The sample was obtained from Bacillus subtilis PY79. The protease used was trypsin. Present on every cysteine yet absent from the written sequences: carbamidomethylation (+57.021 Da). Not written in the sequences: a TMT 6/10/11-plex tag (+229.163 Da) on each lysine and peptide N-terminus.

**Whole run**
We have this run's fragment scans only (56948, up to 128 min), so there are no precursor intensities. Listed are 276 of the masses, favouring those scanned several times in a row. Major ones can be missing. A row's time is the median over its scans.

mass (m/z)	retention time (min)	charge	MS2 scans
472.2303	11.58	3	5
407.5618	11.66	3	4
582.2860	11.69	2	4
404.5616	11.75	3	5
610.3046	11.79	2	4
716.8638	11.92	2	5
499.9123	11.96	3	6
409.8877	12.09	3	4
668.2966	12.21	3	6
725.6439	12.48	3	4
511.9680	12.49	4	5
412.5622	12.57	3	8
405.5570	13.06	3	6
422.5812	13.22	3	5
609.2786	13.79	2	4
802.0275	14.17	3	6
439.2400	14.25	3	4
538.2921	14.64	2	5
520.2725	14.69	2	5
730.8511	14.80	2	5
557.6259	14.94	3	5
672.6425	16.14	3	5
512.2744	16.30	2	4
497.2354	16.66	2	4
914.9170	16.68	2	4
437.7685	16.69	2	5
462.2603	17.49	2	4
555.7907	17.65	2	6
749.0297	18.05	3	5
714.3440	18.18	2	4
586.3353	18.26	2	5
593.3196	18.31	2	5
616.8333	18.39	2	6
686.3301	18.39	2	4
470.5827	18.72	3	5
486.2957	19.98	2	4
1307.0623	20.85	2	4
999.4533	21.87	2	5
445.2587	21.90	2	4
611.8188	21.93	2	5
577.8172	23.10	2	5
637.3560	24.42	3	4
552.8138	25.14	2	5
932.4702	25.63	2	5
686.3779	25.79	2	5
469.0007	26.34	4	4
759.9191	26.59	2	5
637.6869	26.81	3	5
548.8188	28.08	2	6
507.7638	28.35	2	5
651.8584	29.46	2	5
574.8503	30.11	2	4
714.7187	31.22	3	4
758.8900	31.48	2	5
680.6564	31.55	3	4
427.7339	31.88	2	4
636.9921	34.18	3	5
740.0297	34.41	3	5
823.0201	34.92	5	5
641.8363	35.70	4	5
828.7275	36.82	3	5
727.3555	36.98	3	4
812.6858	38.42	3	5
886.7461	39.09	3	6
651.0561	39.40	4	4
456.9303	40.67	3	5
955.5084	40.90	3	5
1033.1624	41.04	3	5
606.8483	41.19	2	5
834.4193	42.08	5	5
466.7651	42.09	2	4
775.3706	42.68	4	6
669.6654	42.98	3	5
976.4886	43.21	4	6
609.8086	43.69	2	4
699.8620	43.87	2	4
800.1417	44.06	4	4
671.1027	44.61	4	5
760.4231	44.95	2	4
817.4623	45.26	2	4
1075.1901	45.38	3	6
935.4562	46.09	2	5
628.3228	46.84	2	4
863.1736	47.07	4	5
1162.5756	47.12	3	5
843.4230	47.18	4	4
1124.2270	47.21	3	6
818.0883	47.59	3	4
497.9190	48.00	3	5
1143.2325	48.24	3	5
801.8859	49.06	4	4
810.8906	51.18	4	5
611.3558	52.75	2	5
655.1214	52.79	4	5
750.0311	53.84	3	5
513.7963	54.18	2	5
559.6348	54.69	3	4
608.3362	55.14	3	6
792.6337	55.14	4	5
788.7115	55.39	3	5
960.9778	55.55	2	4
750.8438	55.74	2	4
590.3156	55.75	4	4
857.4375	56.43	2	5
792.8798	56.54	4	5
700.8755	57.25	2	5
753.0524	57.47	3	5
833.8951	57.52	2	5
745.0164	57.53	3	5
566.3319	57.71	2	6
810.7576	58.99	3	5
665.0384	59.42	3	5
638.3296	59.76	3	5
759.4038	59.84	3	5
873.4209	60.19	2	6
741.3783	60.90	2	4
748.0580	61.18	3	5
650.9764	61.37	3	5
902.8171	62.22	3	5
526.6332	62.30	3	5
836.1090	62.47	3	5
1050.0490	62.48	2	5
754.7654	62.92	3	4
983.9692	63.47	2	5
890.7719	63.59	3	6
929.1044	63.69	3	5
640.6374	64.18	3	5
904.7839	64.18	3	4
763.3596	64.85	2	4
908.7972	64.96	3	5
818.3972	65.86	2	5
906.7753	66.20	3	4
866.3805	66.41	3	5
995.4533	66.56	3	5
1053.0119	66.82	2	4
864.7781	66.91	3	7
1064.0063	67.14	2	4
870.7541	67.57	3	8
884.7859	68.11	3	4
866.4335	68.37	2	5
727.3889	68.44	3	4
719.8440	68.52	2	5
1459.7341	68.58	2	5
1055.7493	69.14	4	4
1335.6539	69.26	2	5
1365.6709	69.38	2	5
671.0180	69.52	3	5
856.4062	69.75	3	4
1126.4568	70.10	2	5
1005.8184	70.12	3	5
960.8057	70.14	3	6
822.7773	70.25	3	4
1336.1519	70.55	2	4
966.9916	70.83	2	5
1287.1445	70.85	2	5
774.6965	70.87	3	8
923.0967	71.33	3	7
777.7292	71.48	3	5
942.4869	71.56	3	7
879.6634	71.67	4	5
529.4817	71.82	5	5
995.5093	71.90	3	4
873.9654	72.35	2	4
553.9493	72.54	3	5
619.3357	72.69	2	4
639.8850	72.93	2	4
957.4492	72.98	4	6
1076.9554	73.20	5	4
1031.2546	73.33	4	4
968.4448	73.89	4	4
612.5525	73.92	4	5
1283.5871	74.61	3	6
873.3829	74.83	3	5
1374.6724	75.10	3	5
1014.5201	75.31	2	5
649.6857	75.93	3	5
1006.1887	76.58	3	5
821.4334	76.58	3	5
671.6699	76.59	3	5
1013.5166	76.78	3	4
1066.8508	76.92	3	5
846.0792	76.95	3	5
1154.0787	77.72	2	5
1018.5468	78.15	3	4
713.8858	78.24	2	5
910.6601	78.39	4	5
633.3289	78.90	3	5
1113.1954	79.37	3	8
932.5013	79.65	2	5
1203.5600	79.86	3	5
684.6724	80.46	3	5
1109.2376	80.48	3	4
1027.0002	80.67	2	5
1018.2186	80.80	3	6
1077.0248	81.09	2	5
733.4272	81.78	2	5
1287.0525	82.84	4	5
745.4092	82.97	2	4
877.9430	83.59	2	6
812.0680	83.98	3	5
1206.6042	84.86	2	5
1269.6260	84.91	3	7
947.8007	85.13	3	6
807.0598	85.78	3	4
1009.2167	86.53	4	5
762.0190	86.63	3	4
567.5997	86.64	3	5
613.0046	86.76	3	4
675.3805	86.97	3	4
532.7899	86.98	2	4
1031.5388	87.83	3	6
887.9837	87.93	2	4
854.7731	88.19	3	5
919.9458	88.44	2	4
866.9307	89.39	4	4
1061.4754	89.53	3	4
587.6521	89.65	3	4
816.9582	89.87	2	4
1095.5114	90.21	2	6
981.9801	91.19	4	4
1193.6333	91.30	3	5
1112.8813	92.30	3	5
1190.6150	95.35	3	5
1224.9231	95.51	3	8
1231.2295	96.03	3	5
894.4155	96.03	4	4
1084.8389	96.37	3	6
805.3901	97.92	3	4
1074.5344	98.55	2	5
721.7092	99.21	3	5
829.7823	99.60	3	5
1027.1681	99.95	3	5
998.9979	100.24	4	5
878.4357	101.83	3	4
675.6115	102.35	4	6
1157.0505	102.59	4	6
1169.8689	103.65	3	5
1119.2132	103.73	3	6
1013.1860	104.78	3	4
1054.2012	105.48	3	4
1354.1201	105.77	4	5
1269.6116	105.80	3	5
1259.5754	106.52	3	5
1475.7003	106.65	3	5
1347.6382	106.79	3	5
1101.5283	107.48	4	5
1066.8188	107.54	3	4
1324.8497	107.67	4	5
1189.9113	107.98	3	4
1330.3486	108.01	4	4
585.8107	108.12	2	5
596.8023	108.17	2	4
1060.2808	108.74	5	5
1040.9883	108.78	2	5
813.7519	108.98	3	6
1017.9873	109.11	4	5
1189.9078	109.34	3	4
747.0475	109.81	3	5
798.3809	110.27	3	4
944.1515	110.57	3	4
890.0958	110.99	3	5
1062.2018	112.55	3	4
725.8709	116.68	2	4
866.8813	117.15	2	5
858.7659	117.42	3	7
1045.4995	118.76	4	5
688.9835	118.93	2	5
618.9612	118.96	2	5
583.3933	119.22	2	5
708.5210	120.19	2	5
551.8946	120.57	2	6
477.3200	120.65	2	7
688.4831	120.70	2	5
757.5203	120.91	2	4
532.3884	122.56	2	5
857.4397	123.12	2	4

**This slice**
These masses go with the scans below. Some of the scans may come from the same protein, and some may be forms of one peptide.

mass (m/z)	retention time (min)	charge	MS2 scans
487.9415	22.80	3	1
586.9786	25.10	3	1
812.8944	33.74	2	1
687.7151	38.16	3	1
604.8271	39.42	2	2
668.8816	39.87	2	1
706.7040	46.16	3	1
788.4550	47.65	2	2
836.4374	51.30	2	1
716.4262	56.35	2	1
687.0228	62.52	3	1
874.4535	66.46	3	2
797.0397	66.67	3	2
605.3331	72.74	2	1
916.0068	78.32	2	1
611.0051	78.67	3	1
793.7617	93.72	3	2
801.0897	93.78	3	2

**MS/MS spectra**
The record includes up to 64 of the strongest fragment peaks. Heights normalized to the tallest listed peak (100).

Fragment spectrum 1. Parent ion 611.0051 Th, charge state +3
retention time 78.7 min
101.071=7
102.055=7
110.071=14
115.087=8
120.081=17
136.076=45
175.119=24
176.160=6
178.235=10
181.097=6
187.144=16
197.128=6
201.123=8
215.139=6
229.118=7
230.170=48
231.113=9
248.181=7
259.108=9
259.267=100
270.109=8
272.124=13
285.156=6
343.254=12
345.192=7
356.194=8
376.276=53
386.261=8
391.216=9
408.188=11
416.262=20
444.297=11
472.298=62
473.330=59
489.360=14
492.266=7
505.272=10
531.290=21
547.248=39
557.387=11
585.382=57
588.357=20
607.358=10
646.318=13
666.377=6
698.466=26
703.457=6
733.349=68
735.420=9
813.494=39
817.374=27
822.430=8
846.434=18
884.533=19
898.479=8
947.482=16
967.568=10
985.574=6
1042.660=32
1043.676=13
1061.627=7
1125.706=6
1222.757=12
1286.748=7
Best candidate: IEILN(deam)ATLSDDQLR
Match confidence: confident
Alternatives: none close
Protein: UPF0738 protein YjbL (yjbL, O31610)
Peak assignments: y1+ 175.12, y3+ 416.26, y4+ 531.29, y5+ 646.32, y6+ 733.35, y7+ 846.43, y8+ 947.48, b1+ 343.25, b2+ 472.30, b3+ 585.38, b4+ 698.47, b5+ 813.49, b6+ 884.53, b7+ 985.57, b7-H2O+ 967.57, a3+ 557.39, Imm-Q 101.07, Imm-E 102.06, whole tag 230.17

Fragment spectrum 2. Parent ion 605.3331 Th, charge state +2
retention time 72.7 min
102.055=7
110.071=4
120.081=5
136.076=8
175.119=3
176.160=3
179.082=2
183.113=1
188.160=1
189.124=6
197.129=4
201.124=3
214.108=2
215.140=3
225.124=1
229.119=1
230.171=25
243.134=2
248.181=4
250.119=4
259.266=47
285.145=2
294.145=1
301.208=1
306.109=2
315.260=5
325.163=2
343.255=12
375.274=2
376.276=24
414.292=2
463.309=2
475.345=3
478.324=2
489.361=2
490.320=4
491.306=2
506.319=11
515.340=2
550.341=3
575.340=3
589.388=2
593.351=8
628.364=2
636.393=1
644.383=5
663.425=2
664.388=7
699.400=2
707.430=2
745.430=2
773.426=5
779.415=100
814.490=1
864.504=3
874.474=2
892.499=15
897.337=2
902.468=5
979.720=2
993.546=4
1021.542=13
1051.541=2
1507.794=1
Best candidate: IYSADIELG
Match confidence: confident
Alternatives: none close
Protein: Bifunctional ligase/repressor BirA (birA, P0CI75)
Peak assignments: y2+ 189.12, b1+ 343.26, b2+ 506.32, b3+ 593.35, b4+ 664.39, b5+ 779.42, b6+ 892.50, b7+ 1021.54, b3-H2O+ 575.34, a1+ 315.26, a2+ 478.32, a4+ 636.39, a6+ 864.50, a7+ 993.55, internal-DI-CO 201.12, internal-IE-CO 215.14, internal-IE-H2O 225.12, internal-DI 229.12, internal-IE 243.13, Imm-E 102.06, Imm-Y 136.08, whole tag 230.17

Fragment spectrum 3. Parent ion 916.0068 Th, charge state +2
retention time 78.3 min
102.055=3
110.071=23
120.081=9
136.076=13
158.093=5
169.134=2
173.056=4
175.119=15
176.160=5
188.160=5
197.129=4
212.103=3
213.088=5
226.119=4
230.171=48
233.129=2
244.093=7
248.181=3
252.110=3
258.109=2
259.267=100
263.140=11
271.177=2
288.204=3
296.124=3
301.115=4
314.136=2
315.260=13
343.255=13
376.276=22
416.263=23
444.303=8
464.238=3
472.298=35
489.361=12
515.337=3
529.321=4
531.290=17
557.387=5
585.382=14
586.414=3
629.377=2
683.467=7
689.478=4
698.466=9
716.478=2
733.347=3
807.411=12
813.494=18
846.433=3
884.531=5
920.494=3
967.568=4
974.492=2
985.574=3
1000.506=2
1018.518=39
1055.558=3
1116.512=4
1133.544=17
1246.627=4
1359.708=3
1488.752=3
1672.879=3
Same neutral mass as scan 1, in a different charge state and at about the same time. Shared peaks include that scan's b5+, b6+, b7+, y1+, y3+, y4+, y6+ and y7+.
Best candidate: IEILN(deam)ATLSDDQLR
Match confidence: confident
Alternatives: none close
Protein: UPF0738 protein YjbL (yjbL, O31610)
Peak assignments: y1+ 175.12, y2+ 288.20, y3+ 416.26, y4+ 531.29, y6+ 733.35, y7+ 846.43, y9+ 1018.52, y10+ 1133.54, y11+ 1246.63, y12+ 1359.71, y13+ 1488.75, b1+ 343.26, b2+ 472.30, b3+ 585.38, b4+ 698.47, b5+ 813.49, b6+ 884.53, b7+ 985.57, y1-NH3+ 158.09, y2-NH3+ 271.18, y9-H2O+ 1000.51, y10-NH3+ 1116.51, b7-H2O+ 967.57, a1+ 315.26, a2+ 444.30, a3+ 557.39, internal-DQ 244.09, Imm-E 102.06, whole tag 230.17

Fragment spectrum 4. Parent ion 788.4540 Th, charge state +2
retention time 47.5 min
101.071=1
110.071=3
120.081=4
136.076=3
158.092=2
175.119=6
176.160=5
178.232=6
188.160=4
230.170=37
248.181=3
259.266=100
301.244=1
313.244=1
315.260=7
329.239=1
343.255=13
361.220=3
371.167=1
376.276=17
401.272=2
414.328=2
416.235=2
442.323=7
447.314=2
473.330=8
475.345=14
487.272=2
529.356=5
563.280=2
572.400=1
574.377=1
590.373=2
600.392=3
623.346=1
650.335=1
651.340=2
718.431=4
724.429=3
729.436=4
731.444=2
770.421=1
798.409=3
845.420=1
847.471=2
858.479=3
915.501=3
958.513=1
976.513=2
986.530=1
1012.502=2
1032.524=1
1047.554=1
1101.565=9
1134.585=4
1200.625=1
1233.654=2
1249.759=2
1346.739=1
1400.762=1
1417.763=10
Best candidate: LVSAEEGADVK
Match confidence: confident
Alternatives: none close
Protein: Putative PTS system EIIBC component YbbF (ybbF, Q797S1)
Peak assignments: y1+ 376.28, y2+ 475.35, y3+ 590.37, y5+ 718.43, y6+ 847.47, y7+ 976.51, y8+ 1047.55, y9+ 1134.59, y10+ 1233.65, b1+ 343.26, b2+ 442.32, b3+ 529.36, b4+ 600.39, b5+ 729.44, b6+ 858.48, b7+ 915.50, b8+ 986.53, b9+ 1101.57, b10+ 1200.63, y7-H2O+ 958.51, a1+ 315.26, a2+ 414.33, a4+ 572.40, whole tag 230.17

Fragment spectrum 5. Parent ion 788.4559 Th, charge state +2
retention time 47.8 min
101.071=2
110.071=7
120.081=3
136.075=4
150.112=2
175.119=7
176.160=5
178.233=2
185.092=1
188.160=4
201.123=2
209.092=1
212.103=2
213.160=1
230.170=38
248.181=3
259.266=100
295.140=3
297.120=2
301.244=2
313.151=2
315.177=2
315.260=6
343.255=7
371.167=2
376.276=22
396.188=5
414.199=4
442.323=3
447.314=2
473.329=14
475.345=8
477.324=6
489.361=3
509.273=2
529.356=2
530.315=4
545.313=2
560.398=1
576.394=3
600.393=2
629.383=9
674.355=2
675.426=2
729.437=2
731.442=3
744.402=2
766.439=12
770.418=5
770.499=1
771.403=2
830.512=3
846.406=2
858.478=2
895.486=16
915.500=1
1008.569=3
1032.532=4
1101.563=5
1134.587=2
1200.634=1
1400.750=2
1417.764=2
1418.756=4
The same precursor as scan 4 and at about the same time. Shared peaks include that scan's b5+, b6+, b7+, b9+, b10+, y1+, y2+ and y9+.
Best candidate: LVSAEEGADVK
Match confidence: confident
Alternatives: none close
Protein: Putative PTS system EIIBC component YbbF (ybbF, Q797S1)
Peak assignments: y1+ 376.28, y2+ 475.35, y9+ 1134.59, b1+ 343.26, b2+ 442.32, b3+ 529.36, b4+ 600.39, b5+ 729.44, b6+ 858.48, b7+ 915.50, b9+ 1101.56, b10+ 1200.63, a1+ 315.26, whole tag 230.17

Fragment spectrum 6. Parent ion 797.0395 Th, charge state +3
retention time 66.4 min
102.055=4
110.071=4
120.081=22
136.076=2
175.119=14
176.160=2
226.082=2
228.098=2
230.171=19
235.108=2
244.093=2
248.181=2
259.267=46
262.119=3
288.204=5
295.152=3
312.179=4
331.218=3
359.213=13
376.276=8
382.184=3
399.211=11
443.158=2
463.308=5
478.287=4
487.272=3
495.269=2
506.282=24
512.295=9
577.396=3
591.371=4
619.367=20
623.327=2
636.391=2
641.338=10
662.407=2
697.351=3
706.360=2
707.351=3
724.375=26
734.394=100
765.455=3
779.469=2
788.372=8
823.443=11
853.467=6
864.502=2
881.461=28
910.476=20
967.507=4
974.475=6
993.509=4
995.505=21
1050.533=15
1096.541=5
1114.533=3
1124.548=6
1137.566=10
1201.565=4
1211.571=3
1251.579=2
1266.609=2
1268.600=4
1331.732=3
Best candidate: EFIDFNESGM(ox)SVM(ox)ELSHR
Match confidence: confident
Alternatives: none close
Protein: Phosphoserine aminotransferase (serC, P80862)
Peak assignments: y1+ 175.12, y2+ 312.18, y3+ 399.21, y4+ 512.30, y5+ 641.34, y6+ 788.37, y8+ 974.48, b1+ 359.21, b2+ 506.28, b3+ 619.37, b4+ 734.39, b5+ 881.46, b6+ 995.51, b7+ 1124.55, b8+ 1211.57, b9+ 1268.60, y2-NH3+ 295.15, y3-NH3+ 382.18, y4-NH3+ 495.27, y5-H2O+ 623.33, y6-CH4SO+ 724.38, y7-CH4SO+ 823.44, y8-CH4SO+ 910.48, y10-CH4SO+ 1114.53, y11-CH4SO+ 1201.57, b9-NH3+ 1251.58, a1+ 331.22, a2+ 478.29, a3+ 591.37, a5+ 853.47, a6+ 967.51, internal-NE-H2O 226.08, internal-NE 244.09, internal-FN 262.12, Imm-E 102.06, Imm-H 110.07, Imm-F 120.08, whole tag 230.17

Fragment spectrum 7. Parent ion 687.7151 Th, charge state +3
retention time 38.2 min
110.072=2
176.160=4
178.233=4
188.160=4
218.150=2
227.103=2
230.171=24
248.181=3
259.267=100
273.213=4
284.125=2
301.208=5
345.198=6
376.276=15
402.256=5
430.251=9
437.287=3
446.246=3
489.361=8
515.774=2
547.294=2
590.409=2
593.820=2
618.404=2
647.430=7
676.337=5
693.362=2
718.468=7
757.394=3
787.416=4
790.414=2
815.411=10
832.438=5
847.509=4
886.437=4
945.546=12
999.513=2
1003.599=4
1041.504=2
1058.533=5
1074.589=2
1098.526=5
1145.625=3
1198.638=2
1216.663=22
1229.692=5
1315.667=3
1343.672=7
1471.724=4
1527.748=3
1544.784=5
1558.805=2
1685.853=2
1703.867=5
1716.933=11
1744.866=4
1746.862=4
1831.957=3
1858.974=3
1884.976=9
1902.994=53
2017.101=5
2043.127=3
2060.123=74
Best candidate: DTTERPEGVEAGTLK
Match confidence: confident
Alternatives: none close
Protein: UDP-N-acetylglucosamine 2-epimerase (mnaA, P39131)
Peak assignments: y1+ 376.28, y2+ 489.36, y3+ 590.41, y4+ 647.43, y5+ 718.47, y6+ 847.51, y8+ 1003.60, y10+ 1229.69, y14+ 1716.93, b1+ 345.20, b2+ 446.25, b3+ 547.29, b4+ 676.34, b5+ 832.44, b7+ 1058.53, b10+ 1343.67, b12+ 1471.72, b14+ 1685.85, b5-NH3+ 815.41, b7-NH3+ 1041.50, b8-NH3+ 1098.53, a10+ 1315.67, internal-PEG 284.13, whole tag 230.17
Probably co-isolated: AEPTEELK [z=2] - b2+ 430.25, y3+ 618.40, b5+ 757.39, b6+ 886.44, y6+ 945.55, y7+ 1074.59

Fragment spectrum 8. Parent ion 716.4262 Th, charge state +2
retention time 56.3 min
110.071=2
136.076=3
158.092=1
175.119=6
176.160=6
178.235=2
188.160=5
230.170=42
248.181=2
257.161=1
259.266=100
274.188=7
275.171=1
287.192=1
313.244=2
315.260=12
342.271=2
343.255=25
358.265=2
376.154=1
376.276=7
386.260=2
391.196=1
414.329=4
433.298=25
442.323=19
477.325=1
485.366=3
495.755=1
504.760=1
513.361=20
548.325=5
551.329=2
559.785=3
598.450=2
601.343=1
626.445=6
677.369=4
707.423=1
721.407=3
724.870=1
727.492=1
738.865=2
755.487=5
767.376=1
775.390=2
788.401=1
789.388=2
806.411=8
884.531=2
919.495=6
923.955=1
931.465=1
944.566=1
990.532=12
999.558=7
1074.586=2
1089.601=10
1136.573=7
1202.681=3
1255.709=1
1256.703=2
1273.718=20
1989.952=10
Best candidate: LVAIEEDGK
Match confidence: confident
Alternatives: none close
Protein: Nicotinate phosphoribosyltransferase (pncB, O32090)
Peak assignments: y1+ 376.28, y2+ 433.30, y3+ 548.33, y4+ 677.37, y5+ 806.41, y6+ 919.50, y7+ 990.53, y8+ 1089.60, b1+ 343.26, b2+ 442.32, b3+ 513.36, b4+ 626.45, b5+ 755.49, b6+ 884.53, b7+ 999.56, y1-H2O+ 358.27, y5-H2O+ 788.40, y5-NH3+ 789.39, a1+ 315.26, a2+ 414.33, a3+ 485.37, a4+ 598.45, a5+ 727.49, p-H2O++ 707.42, whole tag 230.17

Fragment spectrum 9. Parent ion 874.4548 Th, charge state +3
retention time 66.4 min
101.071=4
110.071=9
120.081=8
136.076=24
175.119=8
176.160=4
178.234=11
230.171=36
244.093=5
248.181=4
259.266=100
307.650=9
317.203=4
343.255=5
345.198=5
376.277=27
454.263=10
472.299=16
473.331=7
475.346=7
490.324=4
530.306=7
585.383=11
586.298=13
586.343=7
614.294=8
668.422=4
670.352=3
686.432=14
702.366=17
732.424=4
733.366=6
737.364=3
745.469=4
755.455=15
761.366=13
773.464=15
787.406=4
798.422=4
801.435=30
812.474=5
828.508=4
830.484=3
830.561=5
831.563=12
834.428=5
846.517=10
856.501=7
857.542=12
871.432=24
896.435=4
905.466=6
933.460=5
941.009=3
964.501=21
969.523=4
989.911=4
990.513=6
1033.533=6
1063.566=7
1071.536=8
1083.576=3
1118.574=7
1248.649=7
Best candidate: NTQEVYVQGLSTSLPEDVQQR picked at isotope +1
Match confidence: probable
Alternatives: none close
Protein: tRNA uridine 5-carboxymethylaminomethyl modification enzyme MnmG (mnmG, P25812)
Peak assignments: y1+ 175.12, y4+ 530.31, y7+ 871.43, b4+ 702.37, b5+ 801.44, b6+ 964.50, b7+ 1063.57, b9+ 1248.65, Imm-Q 101.07, Imm-Y 136.08, whole tag 230.17

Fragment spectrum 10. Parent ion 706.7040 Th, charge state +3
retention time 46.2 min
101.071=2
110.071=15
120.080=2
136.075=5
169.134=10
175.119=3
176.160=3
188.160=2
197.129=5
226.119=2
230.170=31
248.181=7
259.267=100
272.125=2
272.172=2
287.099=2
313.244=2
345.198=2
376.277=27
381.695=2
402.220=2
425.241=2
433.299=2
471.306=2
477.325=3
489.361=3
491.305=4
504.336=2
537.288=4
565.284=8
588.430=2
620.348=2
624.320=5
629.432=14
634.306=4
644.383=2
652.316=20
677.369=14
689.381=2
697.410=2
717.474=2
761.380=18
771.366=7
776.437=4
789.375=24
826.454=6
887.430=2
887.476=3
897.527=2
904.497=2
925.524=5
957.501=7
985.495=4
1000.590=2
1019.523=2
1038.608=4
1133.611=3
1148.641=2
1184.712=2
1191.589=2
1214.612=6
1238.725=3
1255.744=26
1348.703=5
Best candidate: DGYSHPVLDQVGEDK picked at isotope +1
Match confidence: confident
Alternatives: none close
Protein: UDP-N-acetylglucosamine 2-epimerase (mnaA, P39131)
Peak assignments: y1+ 376.28, y2+ 491.31, y3+ 620.35, y4+ 677.37, y5+ 776.44, y6+ 904.50, y7+ 1019.52, b1+ 345.20, b2+ 402.22, b3+ 565.28, b4+ 652.32, b5+ 789.38, b7+ 985.50, y6-NH3+ 887.48, b4-H2O+ 634.31, b5-H2O+ 771.37, a3+ 537.29, a4+ 624.32, a5+ 761.38, a7+ 957.50, internal-PVLD 425.24, Imm-Q 101.07, Imm-H 110.07, Imm-Y 136.08, whole tag 230.17

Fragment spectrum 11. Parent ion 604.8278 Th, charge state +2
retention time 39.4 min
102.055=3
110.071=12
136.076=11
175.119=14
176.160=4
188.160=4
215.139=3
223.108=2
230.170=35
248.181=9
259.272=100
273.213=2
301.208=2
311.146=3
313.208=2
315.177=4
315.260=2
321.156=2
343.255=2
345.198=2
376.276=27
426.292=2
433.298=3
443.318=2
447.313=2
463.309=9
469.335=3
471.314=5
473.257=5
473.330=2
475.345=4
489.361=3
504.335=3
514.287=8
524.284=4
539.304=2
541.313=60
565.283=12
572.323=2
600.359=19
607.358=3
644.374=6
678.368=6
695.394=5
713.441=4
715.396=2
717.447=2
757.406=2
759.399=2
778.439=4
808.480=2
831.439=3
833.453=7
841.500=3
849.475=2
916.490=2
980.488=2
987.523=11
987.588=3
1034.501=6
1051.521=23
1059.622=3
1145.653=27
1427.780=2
Best candidate: GYDIVAGER
Match confidence: probable
Alternatives: none close
Protein: Stage 0 sporulation protein J (spo0J, P26497)
Peak assignments: y1+ 175.12, y6+ 644.37, y7+ 759.40, b3+ 565.28, b4+ 678.37, Imm-E 102.06, Imm-Y 136.08, whole tag 230.17

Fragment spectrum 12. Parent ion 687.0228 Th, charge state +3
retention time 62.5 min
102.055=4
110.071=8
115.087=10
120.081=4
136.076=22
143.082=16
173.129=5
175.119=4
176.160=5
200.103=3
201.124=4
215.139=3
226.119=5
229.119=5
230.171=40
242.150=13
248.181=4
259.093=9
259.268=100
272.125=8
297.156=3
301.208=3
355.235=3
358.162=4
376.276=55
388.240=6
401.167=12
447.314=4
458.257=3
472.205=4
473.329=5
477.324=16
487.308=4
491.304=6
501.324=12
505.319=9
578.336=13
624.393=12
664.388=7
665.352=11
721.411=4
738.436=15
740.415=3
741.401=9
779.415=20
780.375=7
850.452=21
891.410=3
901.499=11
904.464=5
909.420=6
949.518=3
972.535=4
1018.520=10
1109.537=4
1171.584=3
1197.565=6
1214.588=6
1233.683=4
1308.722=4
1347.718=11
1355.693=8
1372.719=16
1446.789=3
Best candidate: ASIYN(deam)AVSLEDCEK picked at isotope +1
Match confidence: probable
Alternatives: none close
Protein: Phosphoserine aminotransferase (serC, P80862)
Peak assignments: y1+ 376.28, y2+ 505.32, y3+ 665.35, y4+ 780.38, y5+ 909.42, y7+ 1109.54, b1+ 301.21, b2+ 388.24, b3+ 501.32, b4+ 664.39, b5+ 779.42, b6+ 850.45, b7+ 949.52, y2-H2O+ 487.31, y5-H2O+ 891.41, a3+ 473.33, internal-LED 358.16, Imm-E 102.06, Imm-Y 136.08, whole tag 230.17

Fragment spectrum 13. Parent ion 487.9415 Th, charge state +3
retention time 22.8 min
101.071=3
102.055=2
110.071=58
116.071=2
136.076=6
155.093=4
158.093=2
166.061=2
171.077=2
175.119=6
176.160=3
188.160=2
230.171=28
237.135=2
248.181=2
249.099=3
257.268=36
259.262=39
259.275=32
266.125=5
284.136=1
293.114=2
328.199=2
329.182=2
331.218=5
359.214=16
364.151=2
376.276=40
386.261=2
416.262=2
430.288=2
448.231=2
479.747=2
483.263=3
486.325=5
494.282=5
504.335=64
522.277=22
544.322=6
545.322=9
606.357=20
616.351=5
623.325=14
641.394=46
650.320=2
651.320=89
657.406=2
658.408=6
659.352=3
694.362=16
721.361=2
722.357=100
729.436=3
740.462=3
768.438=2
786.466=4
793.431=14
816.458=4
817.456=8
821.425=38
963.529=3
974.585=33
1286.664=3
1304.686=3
Best candidate: EYEAVHQK
Match confidence: confident
Alternatives: none close
Protein: Phosphoserine aminotransferase (serC, P80862)
Peak assignments: y1+ 376.28, y2+ 504.34, y3+ 641.39, y4+ 740.46, b1+ 359.21, b2+ 522.28, b3+ 651.32, b4+ 722.36, b5+ 821.43, b6++ 479.75, y2-H2O+ 486.33, a1+ 331.22, a2+ 494.28, a3+ 623.33, a4+ 694.36, a5+ 793.43, internal-VH 237.14, internal-HQ 266.13, internal-YE 293.11, internal-YEA 364.15, Imm-Q 101.07, Imm-E 102.06, Imm-H 110.07, Imm-Y 136.08, whole tag 230.17

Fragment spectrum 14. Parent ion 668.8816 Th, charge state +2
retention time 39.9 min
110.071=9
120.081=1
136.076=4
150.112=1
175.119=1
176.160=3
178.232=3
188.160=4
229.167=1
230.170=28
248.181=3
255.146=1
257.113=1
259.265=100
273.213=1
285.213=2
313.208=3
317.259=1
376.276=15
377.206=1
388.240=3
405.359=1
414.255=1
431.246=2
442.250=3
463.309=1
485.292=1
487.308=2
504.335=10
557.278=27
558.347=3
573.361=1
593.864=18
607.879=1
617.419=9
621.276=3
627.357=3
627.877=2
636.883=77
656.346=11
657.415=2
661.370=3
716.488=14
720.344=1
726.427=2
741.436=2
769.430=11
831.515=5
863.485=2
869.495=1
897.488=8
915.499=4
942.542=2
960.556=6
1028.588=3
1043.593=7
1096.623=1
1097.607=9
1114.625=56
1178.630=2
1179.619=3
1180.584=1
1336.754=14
Best candidate: M(ox)EDVLQK
Match confidence: probable
Alternatives: none close
Protein: Manganese-binding lipoprotein MntA (mntA, O34385)
Peak assignments: y1+ 376.28, y2+ 504.34, y3+ 617.42, y4+ 716.49, y5+ 831.52, y6+ 960.56, b1+ 377.21, b3+ 621.28, b4+ 720.34, y2-NH3+ 487.31, y6-H2O+ 942.54, b2-CH4SO+ 442.25, b3-CH4SO+ 557.28, b4-CH4SO+ 656.35, b5-CH4SO+ 769.43, b6-CH4SO+ 897.49, p-CH4SO++ 636.88, p+ 1336.75, whole tag 230.17

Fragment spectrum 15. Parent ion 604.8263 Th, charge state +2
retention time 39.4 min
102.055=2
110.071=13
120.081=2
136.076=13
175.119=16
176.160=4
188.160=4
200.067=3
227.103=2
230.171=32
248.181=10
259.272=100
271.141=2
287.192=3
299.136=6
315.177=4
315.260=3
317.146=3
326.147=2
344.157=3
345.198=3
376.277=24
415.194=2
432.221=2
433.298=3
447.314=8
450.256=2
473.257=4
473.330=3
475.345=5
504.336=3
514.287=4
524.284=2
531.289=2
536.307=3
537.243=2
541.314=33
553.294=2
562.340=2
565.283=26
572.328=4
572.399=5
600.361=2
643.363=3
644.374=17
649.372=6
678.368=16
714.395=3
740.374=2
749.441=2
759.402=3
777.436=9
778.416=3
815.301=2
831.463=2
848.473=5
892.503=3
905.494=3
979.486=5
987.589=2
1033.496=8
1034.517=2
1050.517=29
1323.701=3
The same precursor as scan 11 and at about the same time. Recurring here: that scan's b3+, b4+, y1+, y6+ and y7+.
Best candidate: GYDIVAGER
Match confidence: confident
Alternatives: none close
Protein: Stage 0 sporulation protein J (spo0J, P26497)
Peak assignments: y1+ 175.12, y4+ 432.22, y5+ 531.29, y6+ 644.37, y7+ 759.40, b1+ 287.19, b2+ 450.26, b3+ 565.28, b4+ 678.37, b5+ 777.44, b6+ 848.47, b7+ 905.49, y3-NH3+ 344.16, y4-NH3+ 415.19, a5+ 749.44, Imm-E 102.06, Imm-Y 136.08, whole tag 230.17

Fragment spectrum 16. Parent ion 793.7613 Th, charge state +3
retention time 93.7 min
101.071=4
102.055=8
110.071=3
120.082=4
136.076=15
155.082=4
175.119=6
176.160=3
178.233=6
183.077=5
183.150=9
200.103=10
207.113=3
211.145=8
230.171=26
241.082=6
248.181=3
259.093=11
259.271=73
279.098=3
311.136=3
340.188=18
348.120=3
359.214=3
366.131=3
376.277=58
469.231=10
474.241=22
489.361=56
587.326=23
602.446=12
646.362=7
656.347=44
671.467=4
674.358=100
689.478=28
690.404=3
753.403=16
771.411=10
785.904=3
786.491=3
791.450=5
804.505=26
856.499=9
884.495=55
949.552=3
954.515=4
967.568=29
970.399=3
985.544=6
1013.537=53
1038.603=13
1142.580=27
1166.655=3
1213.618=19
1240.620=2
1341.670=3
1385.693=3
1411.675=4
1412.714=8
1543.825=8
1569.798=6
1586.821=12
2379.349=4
Best candidate: EDLSPLEEAQAYDSLLK
Match confidence: confident
Alternatives: none close
Protein: Stage 0 sporulation protein J (spo0J, P26497)
Peak assignments: y1+ 376.28, y2+ 489.36, y3+ 602.45, y4+ 689.48, y5+ 804.51, y6+ 967.57, y7+ 1038.60, y8+ 1166.66, b1+ 359.21, b2+ 474.24, b3+ 587.33, b4+ 674.36, b5+ 771.41, b6+ 884.50, b7+ 1013.54, b8+ 1142.58, b9+ 1213.62, b10+ 1341.67, b11+ 1412.71, y4-H2O+ 671.47, y5-H2O+ 786.49, y6-H2O+ 949.55, b4-H2O+ 656.35, b5-H2O+ 753.40, a4+ 646.36, a6+ 856.50, a7+ 985.54, internal-PL-CO 183.15, internal-AQ 200.10, internal-PL 211.15, internal-EE-H2O 241.08, internal-EE 259.09, internal-YD 279.10, internal-PLE 340.19, internal-YDS-H2O 348.12, internal-YDS 366.13, internal-PLEE 469.23, Imm-Q 101.07, Imm-E 102.06, Imm-Y 136.08, whole tag 230.17

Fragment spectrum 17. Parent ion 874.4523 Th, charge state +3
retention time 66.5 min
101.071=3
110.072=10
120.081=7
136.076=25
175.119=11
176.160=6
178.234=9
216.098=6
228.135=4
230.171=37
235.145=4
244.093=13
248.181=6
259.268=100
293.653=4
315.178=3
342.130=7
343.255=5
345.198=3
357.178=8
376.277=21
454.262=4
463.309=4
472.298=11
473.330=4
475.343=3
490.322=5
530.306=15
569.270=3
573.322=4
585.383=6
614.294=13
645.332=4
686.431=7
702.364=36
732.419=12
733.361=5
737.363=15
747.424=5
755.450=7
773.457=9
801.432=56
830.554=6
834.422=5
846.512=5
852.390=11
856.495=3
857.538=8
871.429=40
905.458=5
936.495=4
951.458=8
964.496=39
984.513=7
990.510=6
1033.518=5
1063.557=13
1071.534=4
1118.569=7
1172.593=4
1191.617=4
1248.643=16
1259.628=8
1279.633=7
Best candidate: NTQEVYVQGLSTSLPEDVQQR picked at isotope +1
Match confidence: confident
Alternatives: none close
Protein: tRNA uridine 5-carboxymethylaminomethyl modification enzyme MnmG (mnmG, P25812)
Peak assignments: y1+ 175.12, y4+ 530.31, y5+ 645.33, y7+ 871.43, y8+ 984.51, y10+ 1172.59, y11+ 1259.63, b3+ 573.32, b4+ 702.36, b5+ 801.43, b6+ 964.50, b7+ 1063.56, b8+ 1191.62, b9+ 1248.64, a6+ 936.50, internal-PED 342.13, internal-QEV 357.18, Imm-Q 101.07, Imm-Y 136.08, whole tag 230.17

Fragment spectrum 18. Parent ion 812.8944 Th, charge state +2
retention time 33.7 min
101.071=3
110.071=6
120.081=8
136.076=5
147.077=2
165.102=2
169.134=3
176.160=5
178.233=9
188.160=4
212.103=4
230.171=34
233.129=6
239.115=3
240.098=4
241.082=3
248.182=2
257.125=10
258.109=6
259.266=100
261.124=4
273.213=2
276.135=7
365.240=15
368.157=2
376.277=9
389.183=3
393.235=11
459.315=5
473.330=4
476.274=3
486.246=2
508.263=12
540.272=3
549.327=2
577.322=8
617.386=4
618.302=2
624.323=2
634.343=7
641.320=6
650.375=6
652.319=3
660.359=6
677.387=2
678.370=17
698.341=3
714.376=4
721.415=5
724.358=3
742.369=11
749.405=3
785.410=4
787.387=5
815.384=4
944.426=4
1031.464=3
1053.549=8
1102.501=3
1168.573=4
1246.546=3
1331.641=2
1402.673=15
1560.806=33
Best candidate: YDGSYESAM(ox)K
Match confidence: probable
Alternatives: none close
Protein: Regulatory protein RecX (recX, O31575)
Peak assignments: y1+ 376.28, b1+ 393.24, b2+ 508.26, b4+ 652.32, b5+ 815.38, b6+ 944.43, b7+ 1031.46, b8+ 1102.50, y2-CH4SO+ 459.32, y3-NH3+ 577.32, y4-CH4SO+ 617.39, y8-CH4SO+ 1053.55, y9-CH4SO+ 1168.57, a1+ 365.24, a4+ 624.32, a5+ 787.39, Imm-Y 136.08, whole tag 230.17

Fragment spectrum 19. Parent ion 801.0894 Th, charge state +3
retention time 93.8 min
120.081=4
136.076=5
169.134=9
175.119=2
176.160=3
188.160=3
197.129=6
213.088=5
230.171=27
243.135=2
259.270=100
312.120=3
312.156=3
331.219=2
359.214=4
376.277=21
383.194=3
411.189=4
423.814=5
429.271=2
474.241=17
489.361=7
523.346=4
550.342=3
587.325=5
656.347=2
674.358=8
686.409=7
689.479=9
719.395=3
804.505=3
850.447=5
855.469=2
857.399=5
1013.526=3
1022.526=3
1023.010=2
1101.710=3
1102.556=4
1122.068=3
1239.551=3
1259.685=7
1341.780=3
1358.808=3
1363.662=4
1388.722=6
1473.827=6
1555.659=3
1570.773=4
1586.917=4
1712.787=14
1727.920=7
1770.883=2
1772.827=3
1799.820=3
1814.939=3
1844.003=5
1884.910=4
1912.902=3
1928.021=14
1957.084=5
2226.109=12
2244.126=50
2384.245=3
Best candidate: no confident match

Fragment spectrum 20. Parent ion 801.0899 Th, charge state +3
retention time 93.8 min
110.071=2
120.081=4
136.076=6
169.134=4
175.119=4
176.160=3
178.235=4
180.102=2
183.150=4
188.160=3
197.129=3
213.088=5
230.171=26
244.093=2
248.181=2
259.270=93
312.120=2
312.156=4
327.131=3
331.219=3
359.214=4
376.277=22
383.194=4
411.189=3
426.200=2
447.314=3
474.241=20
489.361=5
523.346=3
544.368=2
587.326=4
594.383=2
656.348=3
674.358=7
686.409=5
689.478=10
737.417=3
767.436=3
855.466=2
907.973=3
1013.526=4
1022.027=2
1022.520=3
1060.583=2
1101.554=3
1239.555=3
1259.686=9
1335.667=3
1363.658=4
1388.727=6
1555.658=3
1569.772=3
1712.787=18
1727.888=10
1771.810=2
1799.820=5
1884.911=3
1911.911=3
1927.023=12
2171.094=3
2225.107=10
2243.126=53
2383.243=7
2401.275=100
Against scan 16, the neutral mass is about 21.99 Da heavier. Shared peaks include scan 16's b1+, b2+, b3+, b4+, y1+, y2+ and y4+. Shifted by that mass: that scan's b10+ to 1363.66.
Best candidate: EDLSPLEEAQAYDSLLK + a sodium ion in place of a proton (+21.982 Da) (site open)
Match confidence: probable
Alternatives: none close
Protein: Stage 0 sporulation protein J (spo0J, P26497)
Peak assignments: y1+ 376.28, y2+ 489.36, y4+ 689.48, y10+ 1388.73, y14++ 907.97, y16++ 1022.03, b1+ 359.21, b2+ 474.24, b3+ 587.33, b4+ 674.36, b10+ 1363.66, b13+ 1712.79, b14+ 1799.82, b4-H2O+ 656.35, a1+ 331.22, a10+ 1335.67, Imm-Y 136.08, whole tag 230.17

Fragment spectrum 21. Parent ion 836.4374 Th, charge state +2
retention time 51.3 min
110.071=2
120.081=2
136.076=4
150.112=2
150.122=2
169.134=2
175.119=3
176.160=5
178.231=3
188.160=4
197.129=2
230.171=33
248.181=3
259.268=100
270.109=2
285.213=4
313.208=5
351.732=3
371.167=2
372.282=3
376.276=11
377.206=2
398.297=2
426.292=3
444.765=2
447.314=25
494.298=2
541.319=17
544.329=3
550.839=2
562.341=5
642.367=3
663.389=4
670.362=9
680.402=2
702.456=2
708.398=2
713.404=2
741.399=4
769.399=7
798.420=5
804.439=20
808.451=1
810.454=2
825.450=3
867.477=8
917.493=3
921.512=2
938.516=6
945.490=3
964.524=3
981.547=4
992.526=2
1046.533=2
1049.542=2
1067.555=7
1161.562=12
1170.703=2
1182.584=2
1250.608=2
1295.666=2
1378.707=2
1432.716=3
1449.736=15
Best candidate: M(ox)LDEAGFTDAK
Match confidence: confident
Alternatives: none close
Protein: Nicotinate phosphoribosyltransferase (pncB, O32090)
Peak assignments: y1+ 376.28, y2+ 447.31, y3+ 562.34, y4+ 663.39, y5+ 810.45, y6+ 867.48, y7+ 938.52, y8+ 1067.56, y9+ 1182.58, y10+ 1295.67, b1+ 377.21, y3-H2O+ 544.33, y8-H2O+ 1049.54, b2-CH4SO+ 426.29, b3-CH4SO+ 541.32, b4-CH4SO+ 670.36, b5-CH4SO+ 741.40, b6-CH4SO+ 798.42, b7-CH4SO+ 945.49, b8-CH4SO+ 1046.53, b9-CH4SO+ 1161.56, p-CH4SO++ 804.44, Imm-F 120.08, whole tag 230.17

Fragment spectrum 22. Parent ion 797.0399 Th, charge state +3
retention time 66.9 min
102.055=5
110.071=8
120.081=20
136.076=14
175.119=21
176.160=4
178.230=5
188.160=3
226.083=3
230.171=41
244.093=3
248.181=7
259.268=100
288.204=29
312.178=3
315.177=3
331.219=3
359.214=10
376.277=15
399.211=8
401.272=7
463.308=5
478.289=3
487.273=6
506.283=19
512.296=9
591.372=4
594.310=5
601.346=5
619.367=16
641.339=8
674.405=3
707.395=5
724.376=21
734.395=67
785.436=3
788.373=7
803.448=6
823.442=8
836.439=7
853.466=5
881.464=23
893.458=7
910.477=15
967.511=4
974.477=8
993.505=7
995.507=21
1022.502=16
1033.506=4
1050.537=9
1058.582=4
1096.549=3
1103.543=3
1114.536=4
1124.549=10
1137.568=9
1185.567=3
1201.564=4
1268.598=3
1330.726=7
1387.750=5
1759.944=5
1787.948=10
The same precursor as scan 6. Recurring here: scan 6's b9+, y1+, y2+, y3+, y4+, y5+, y6+ and y8+.
Best candidate: EFIDFNESGM(ox)SVM(ox)ELSHR
Match confidence: confident
Alternatives: none close
Protein: Phosphoserine aminotransferase (serC, P80862)
Peak assignments: y1+ 175.12, y2+ 312.18, y3+ 399.21, y4+ 512.30, y5+ 641.34, y6+ 788.37, y8+ 974.48, b1+ 359.21, b2+ 506.28, b3+ 619.37, b4+ 734.40, b5+ 881.46, b6+ 995.51, b7+ 1124.55, b9+ 1268.60, y6-CH4SO+ 724.38, y7-CH4SO+ 823.44, y8-CH4SO+ 910.48, y10-CH4SO+ 1114.54, y11-CH4SO+ 1201.56, a1+ 331.22, a2+ 478.29, a3+ 591.37, a5+ 853.47, a6+ 967.51, a7+ 1096.55, Imm-E 102.06, Imm-H 110.07, Imm-F 120.08, whole tag 230.17

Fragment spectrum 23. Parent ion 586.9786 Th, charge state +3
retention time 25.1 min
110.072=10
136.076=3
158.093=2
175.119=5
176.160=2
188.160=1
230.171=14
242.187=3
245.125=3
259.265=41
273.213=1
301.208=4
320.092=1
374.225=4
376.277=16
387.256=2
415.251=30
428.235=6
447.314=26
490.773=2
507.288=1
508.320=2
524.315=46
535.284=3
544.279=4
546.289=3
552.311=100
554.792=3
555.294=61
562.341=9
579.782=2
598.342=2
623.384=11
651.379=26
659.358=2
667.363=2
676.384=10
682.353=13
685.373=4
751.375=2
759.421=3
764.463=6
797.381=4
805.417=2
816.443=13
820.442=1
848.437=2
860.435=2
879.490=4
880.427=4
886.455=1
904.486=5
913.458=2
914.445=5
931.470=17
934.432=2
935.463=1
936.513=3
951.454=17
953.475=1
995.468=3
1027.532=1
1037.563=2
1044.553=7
Best candidate: ANHVIN(deam)GM(ox)NDAK
Match confidence: confident
Alternatives: none close
Protein: Small, acid-soluble spore protein O (sspO, P71031)
Peak assignments: y1+ 376.28, y2+ 447.31, y3+ 562.34, y4+ 676.38, y7+ 995.47, b1+ 301.21, b2+ 415.25, b3+ 552.31, b4+ 651.38, b5+ 764.46, b6+ 879.49, b7+ 936.51, y4-NH3+ 659.36, y5-CH4SO+ 759.42, y5-H2O+ 805.42, y6-CH4SO+ 816.44, y7-CH4SO+ 931.47, y8-CH4SO+ 1044.55, b3-NH3+ 535.28, b5-NH3++ 374.23, a1+ 273.21, a2+ 387.26, a3+ 524.32, a4+ 623.38, internal-N(deam)GM(ox) 320.09, Imm-H 110.07, whole tag 230.17

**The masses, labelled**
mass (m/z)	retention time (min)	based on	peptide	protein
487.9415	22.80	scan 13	EYEAVHQK	serC
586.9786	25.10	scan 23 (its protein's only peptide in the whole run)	ANHVIN(deam)GM(ox)NDAK	sspO (rests on one peptide)
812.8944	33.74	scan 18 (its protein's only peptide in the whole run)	YDGSYESAM(ox)K	recX (rests on one peptide)
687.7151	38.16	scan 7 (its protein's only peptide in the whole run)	DTTERPEGVEAGTLK	mnaA (rests on one peptide)
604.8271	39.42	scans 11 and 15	GYDIVAGER	spo0J
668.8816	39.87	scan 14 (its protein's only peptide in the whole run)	M(ox)EDVLQK	mntA (rests on one peptide)
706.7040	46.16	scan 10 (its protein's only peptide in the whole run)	DGYSHPVLDQVGEDK picked at isotope +1	mnaA (rests on one peptide)
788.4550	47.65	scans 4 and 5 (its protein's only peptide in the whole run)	LVSAEEGADVK	ybbF (rests on one peptide)
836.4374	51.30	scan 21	M(ox)LDEAGFTDAK	pncB
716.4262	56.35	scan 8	LVAIEEDGK	pncB
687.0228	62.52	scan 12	ASIYN(deam)AVSLEDCEK picked at isotope +1	serC
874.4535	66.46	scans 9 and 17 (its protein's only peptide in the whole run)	NTQEVYVQGLSTSLPEDVQQR picked at isotope +1	mnmG (rests on one peptide)
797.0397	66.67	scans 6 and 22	EFIDFNESGM(ox)SVM(ox)ELSHR	serC
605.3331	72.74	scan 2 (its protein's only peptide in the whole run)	IYSADIELG	birA (rests on one peptide)
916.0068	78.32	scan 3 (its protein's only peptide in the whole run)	IEILN(deam)ATLSDDQLR	yjbL (rests on one peptide)
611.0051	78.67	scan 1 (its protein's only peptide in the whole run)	IEILN(deam)ATLSDDQLR	yjbL (rests on one peptide)
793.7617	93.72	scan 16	EDLSPLEEAQAYDSLLK	spo0J
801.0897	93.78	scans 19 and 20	EDLSPLEEAQAYDSLLK plus a sodium ion in place of a proton (+21.982 Da), site not determined	spo0J

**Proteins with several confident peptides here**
- Scans 6, 12, 13 and 22: 3 peptides of Phosphoserine aminotransferase (serC, P80862). These scans cover residues 25-42, 45-52 and 333-346 of its 359 residues.
- Scans 7 and 10: 2 peptides of UDP-N-acetylglucosamine 2-epimerase (mnaA, P39131). These scans cover residues 186-200 and 303-317 of its 380 residues.
- Scans 8 and 21: 2 peptides of Nicotinate phosphoribosyltransferase (pncB, O32090). These scans cover residues 279-289 and 335-343 of its 490 residues.
- Scans 11, 15, 16 and 20: 2 peptides of Stage 0 sporulation protein J (spo0J, P26497). These scans cover residues 71-79 and 116-132 of its 282 residues.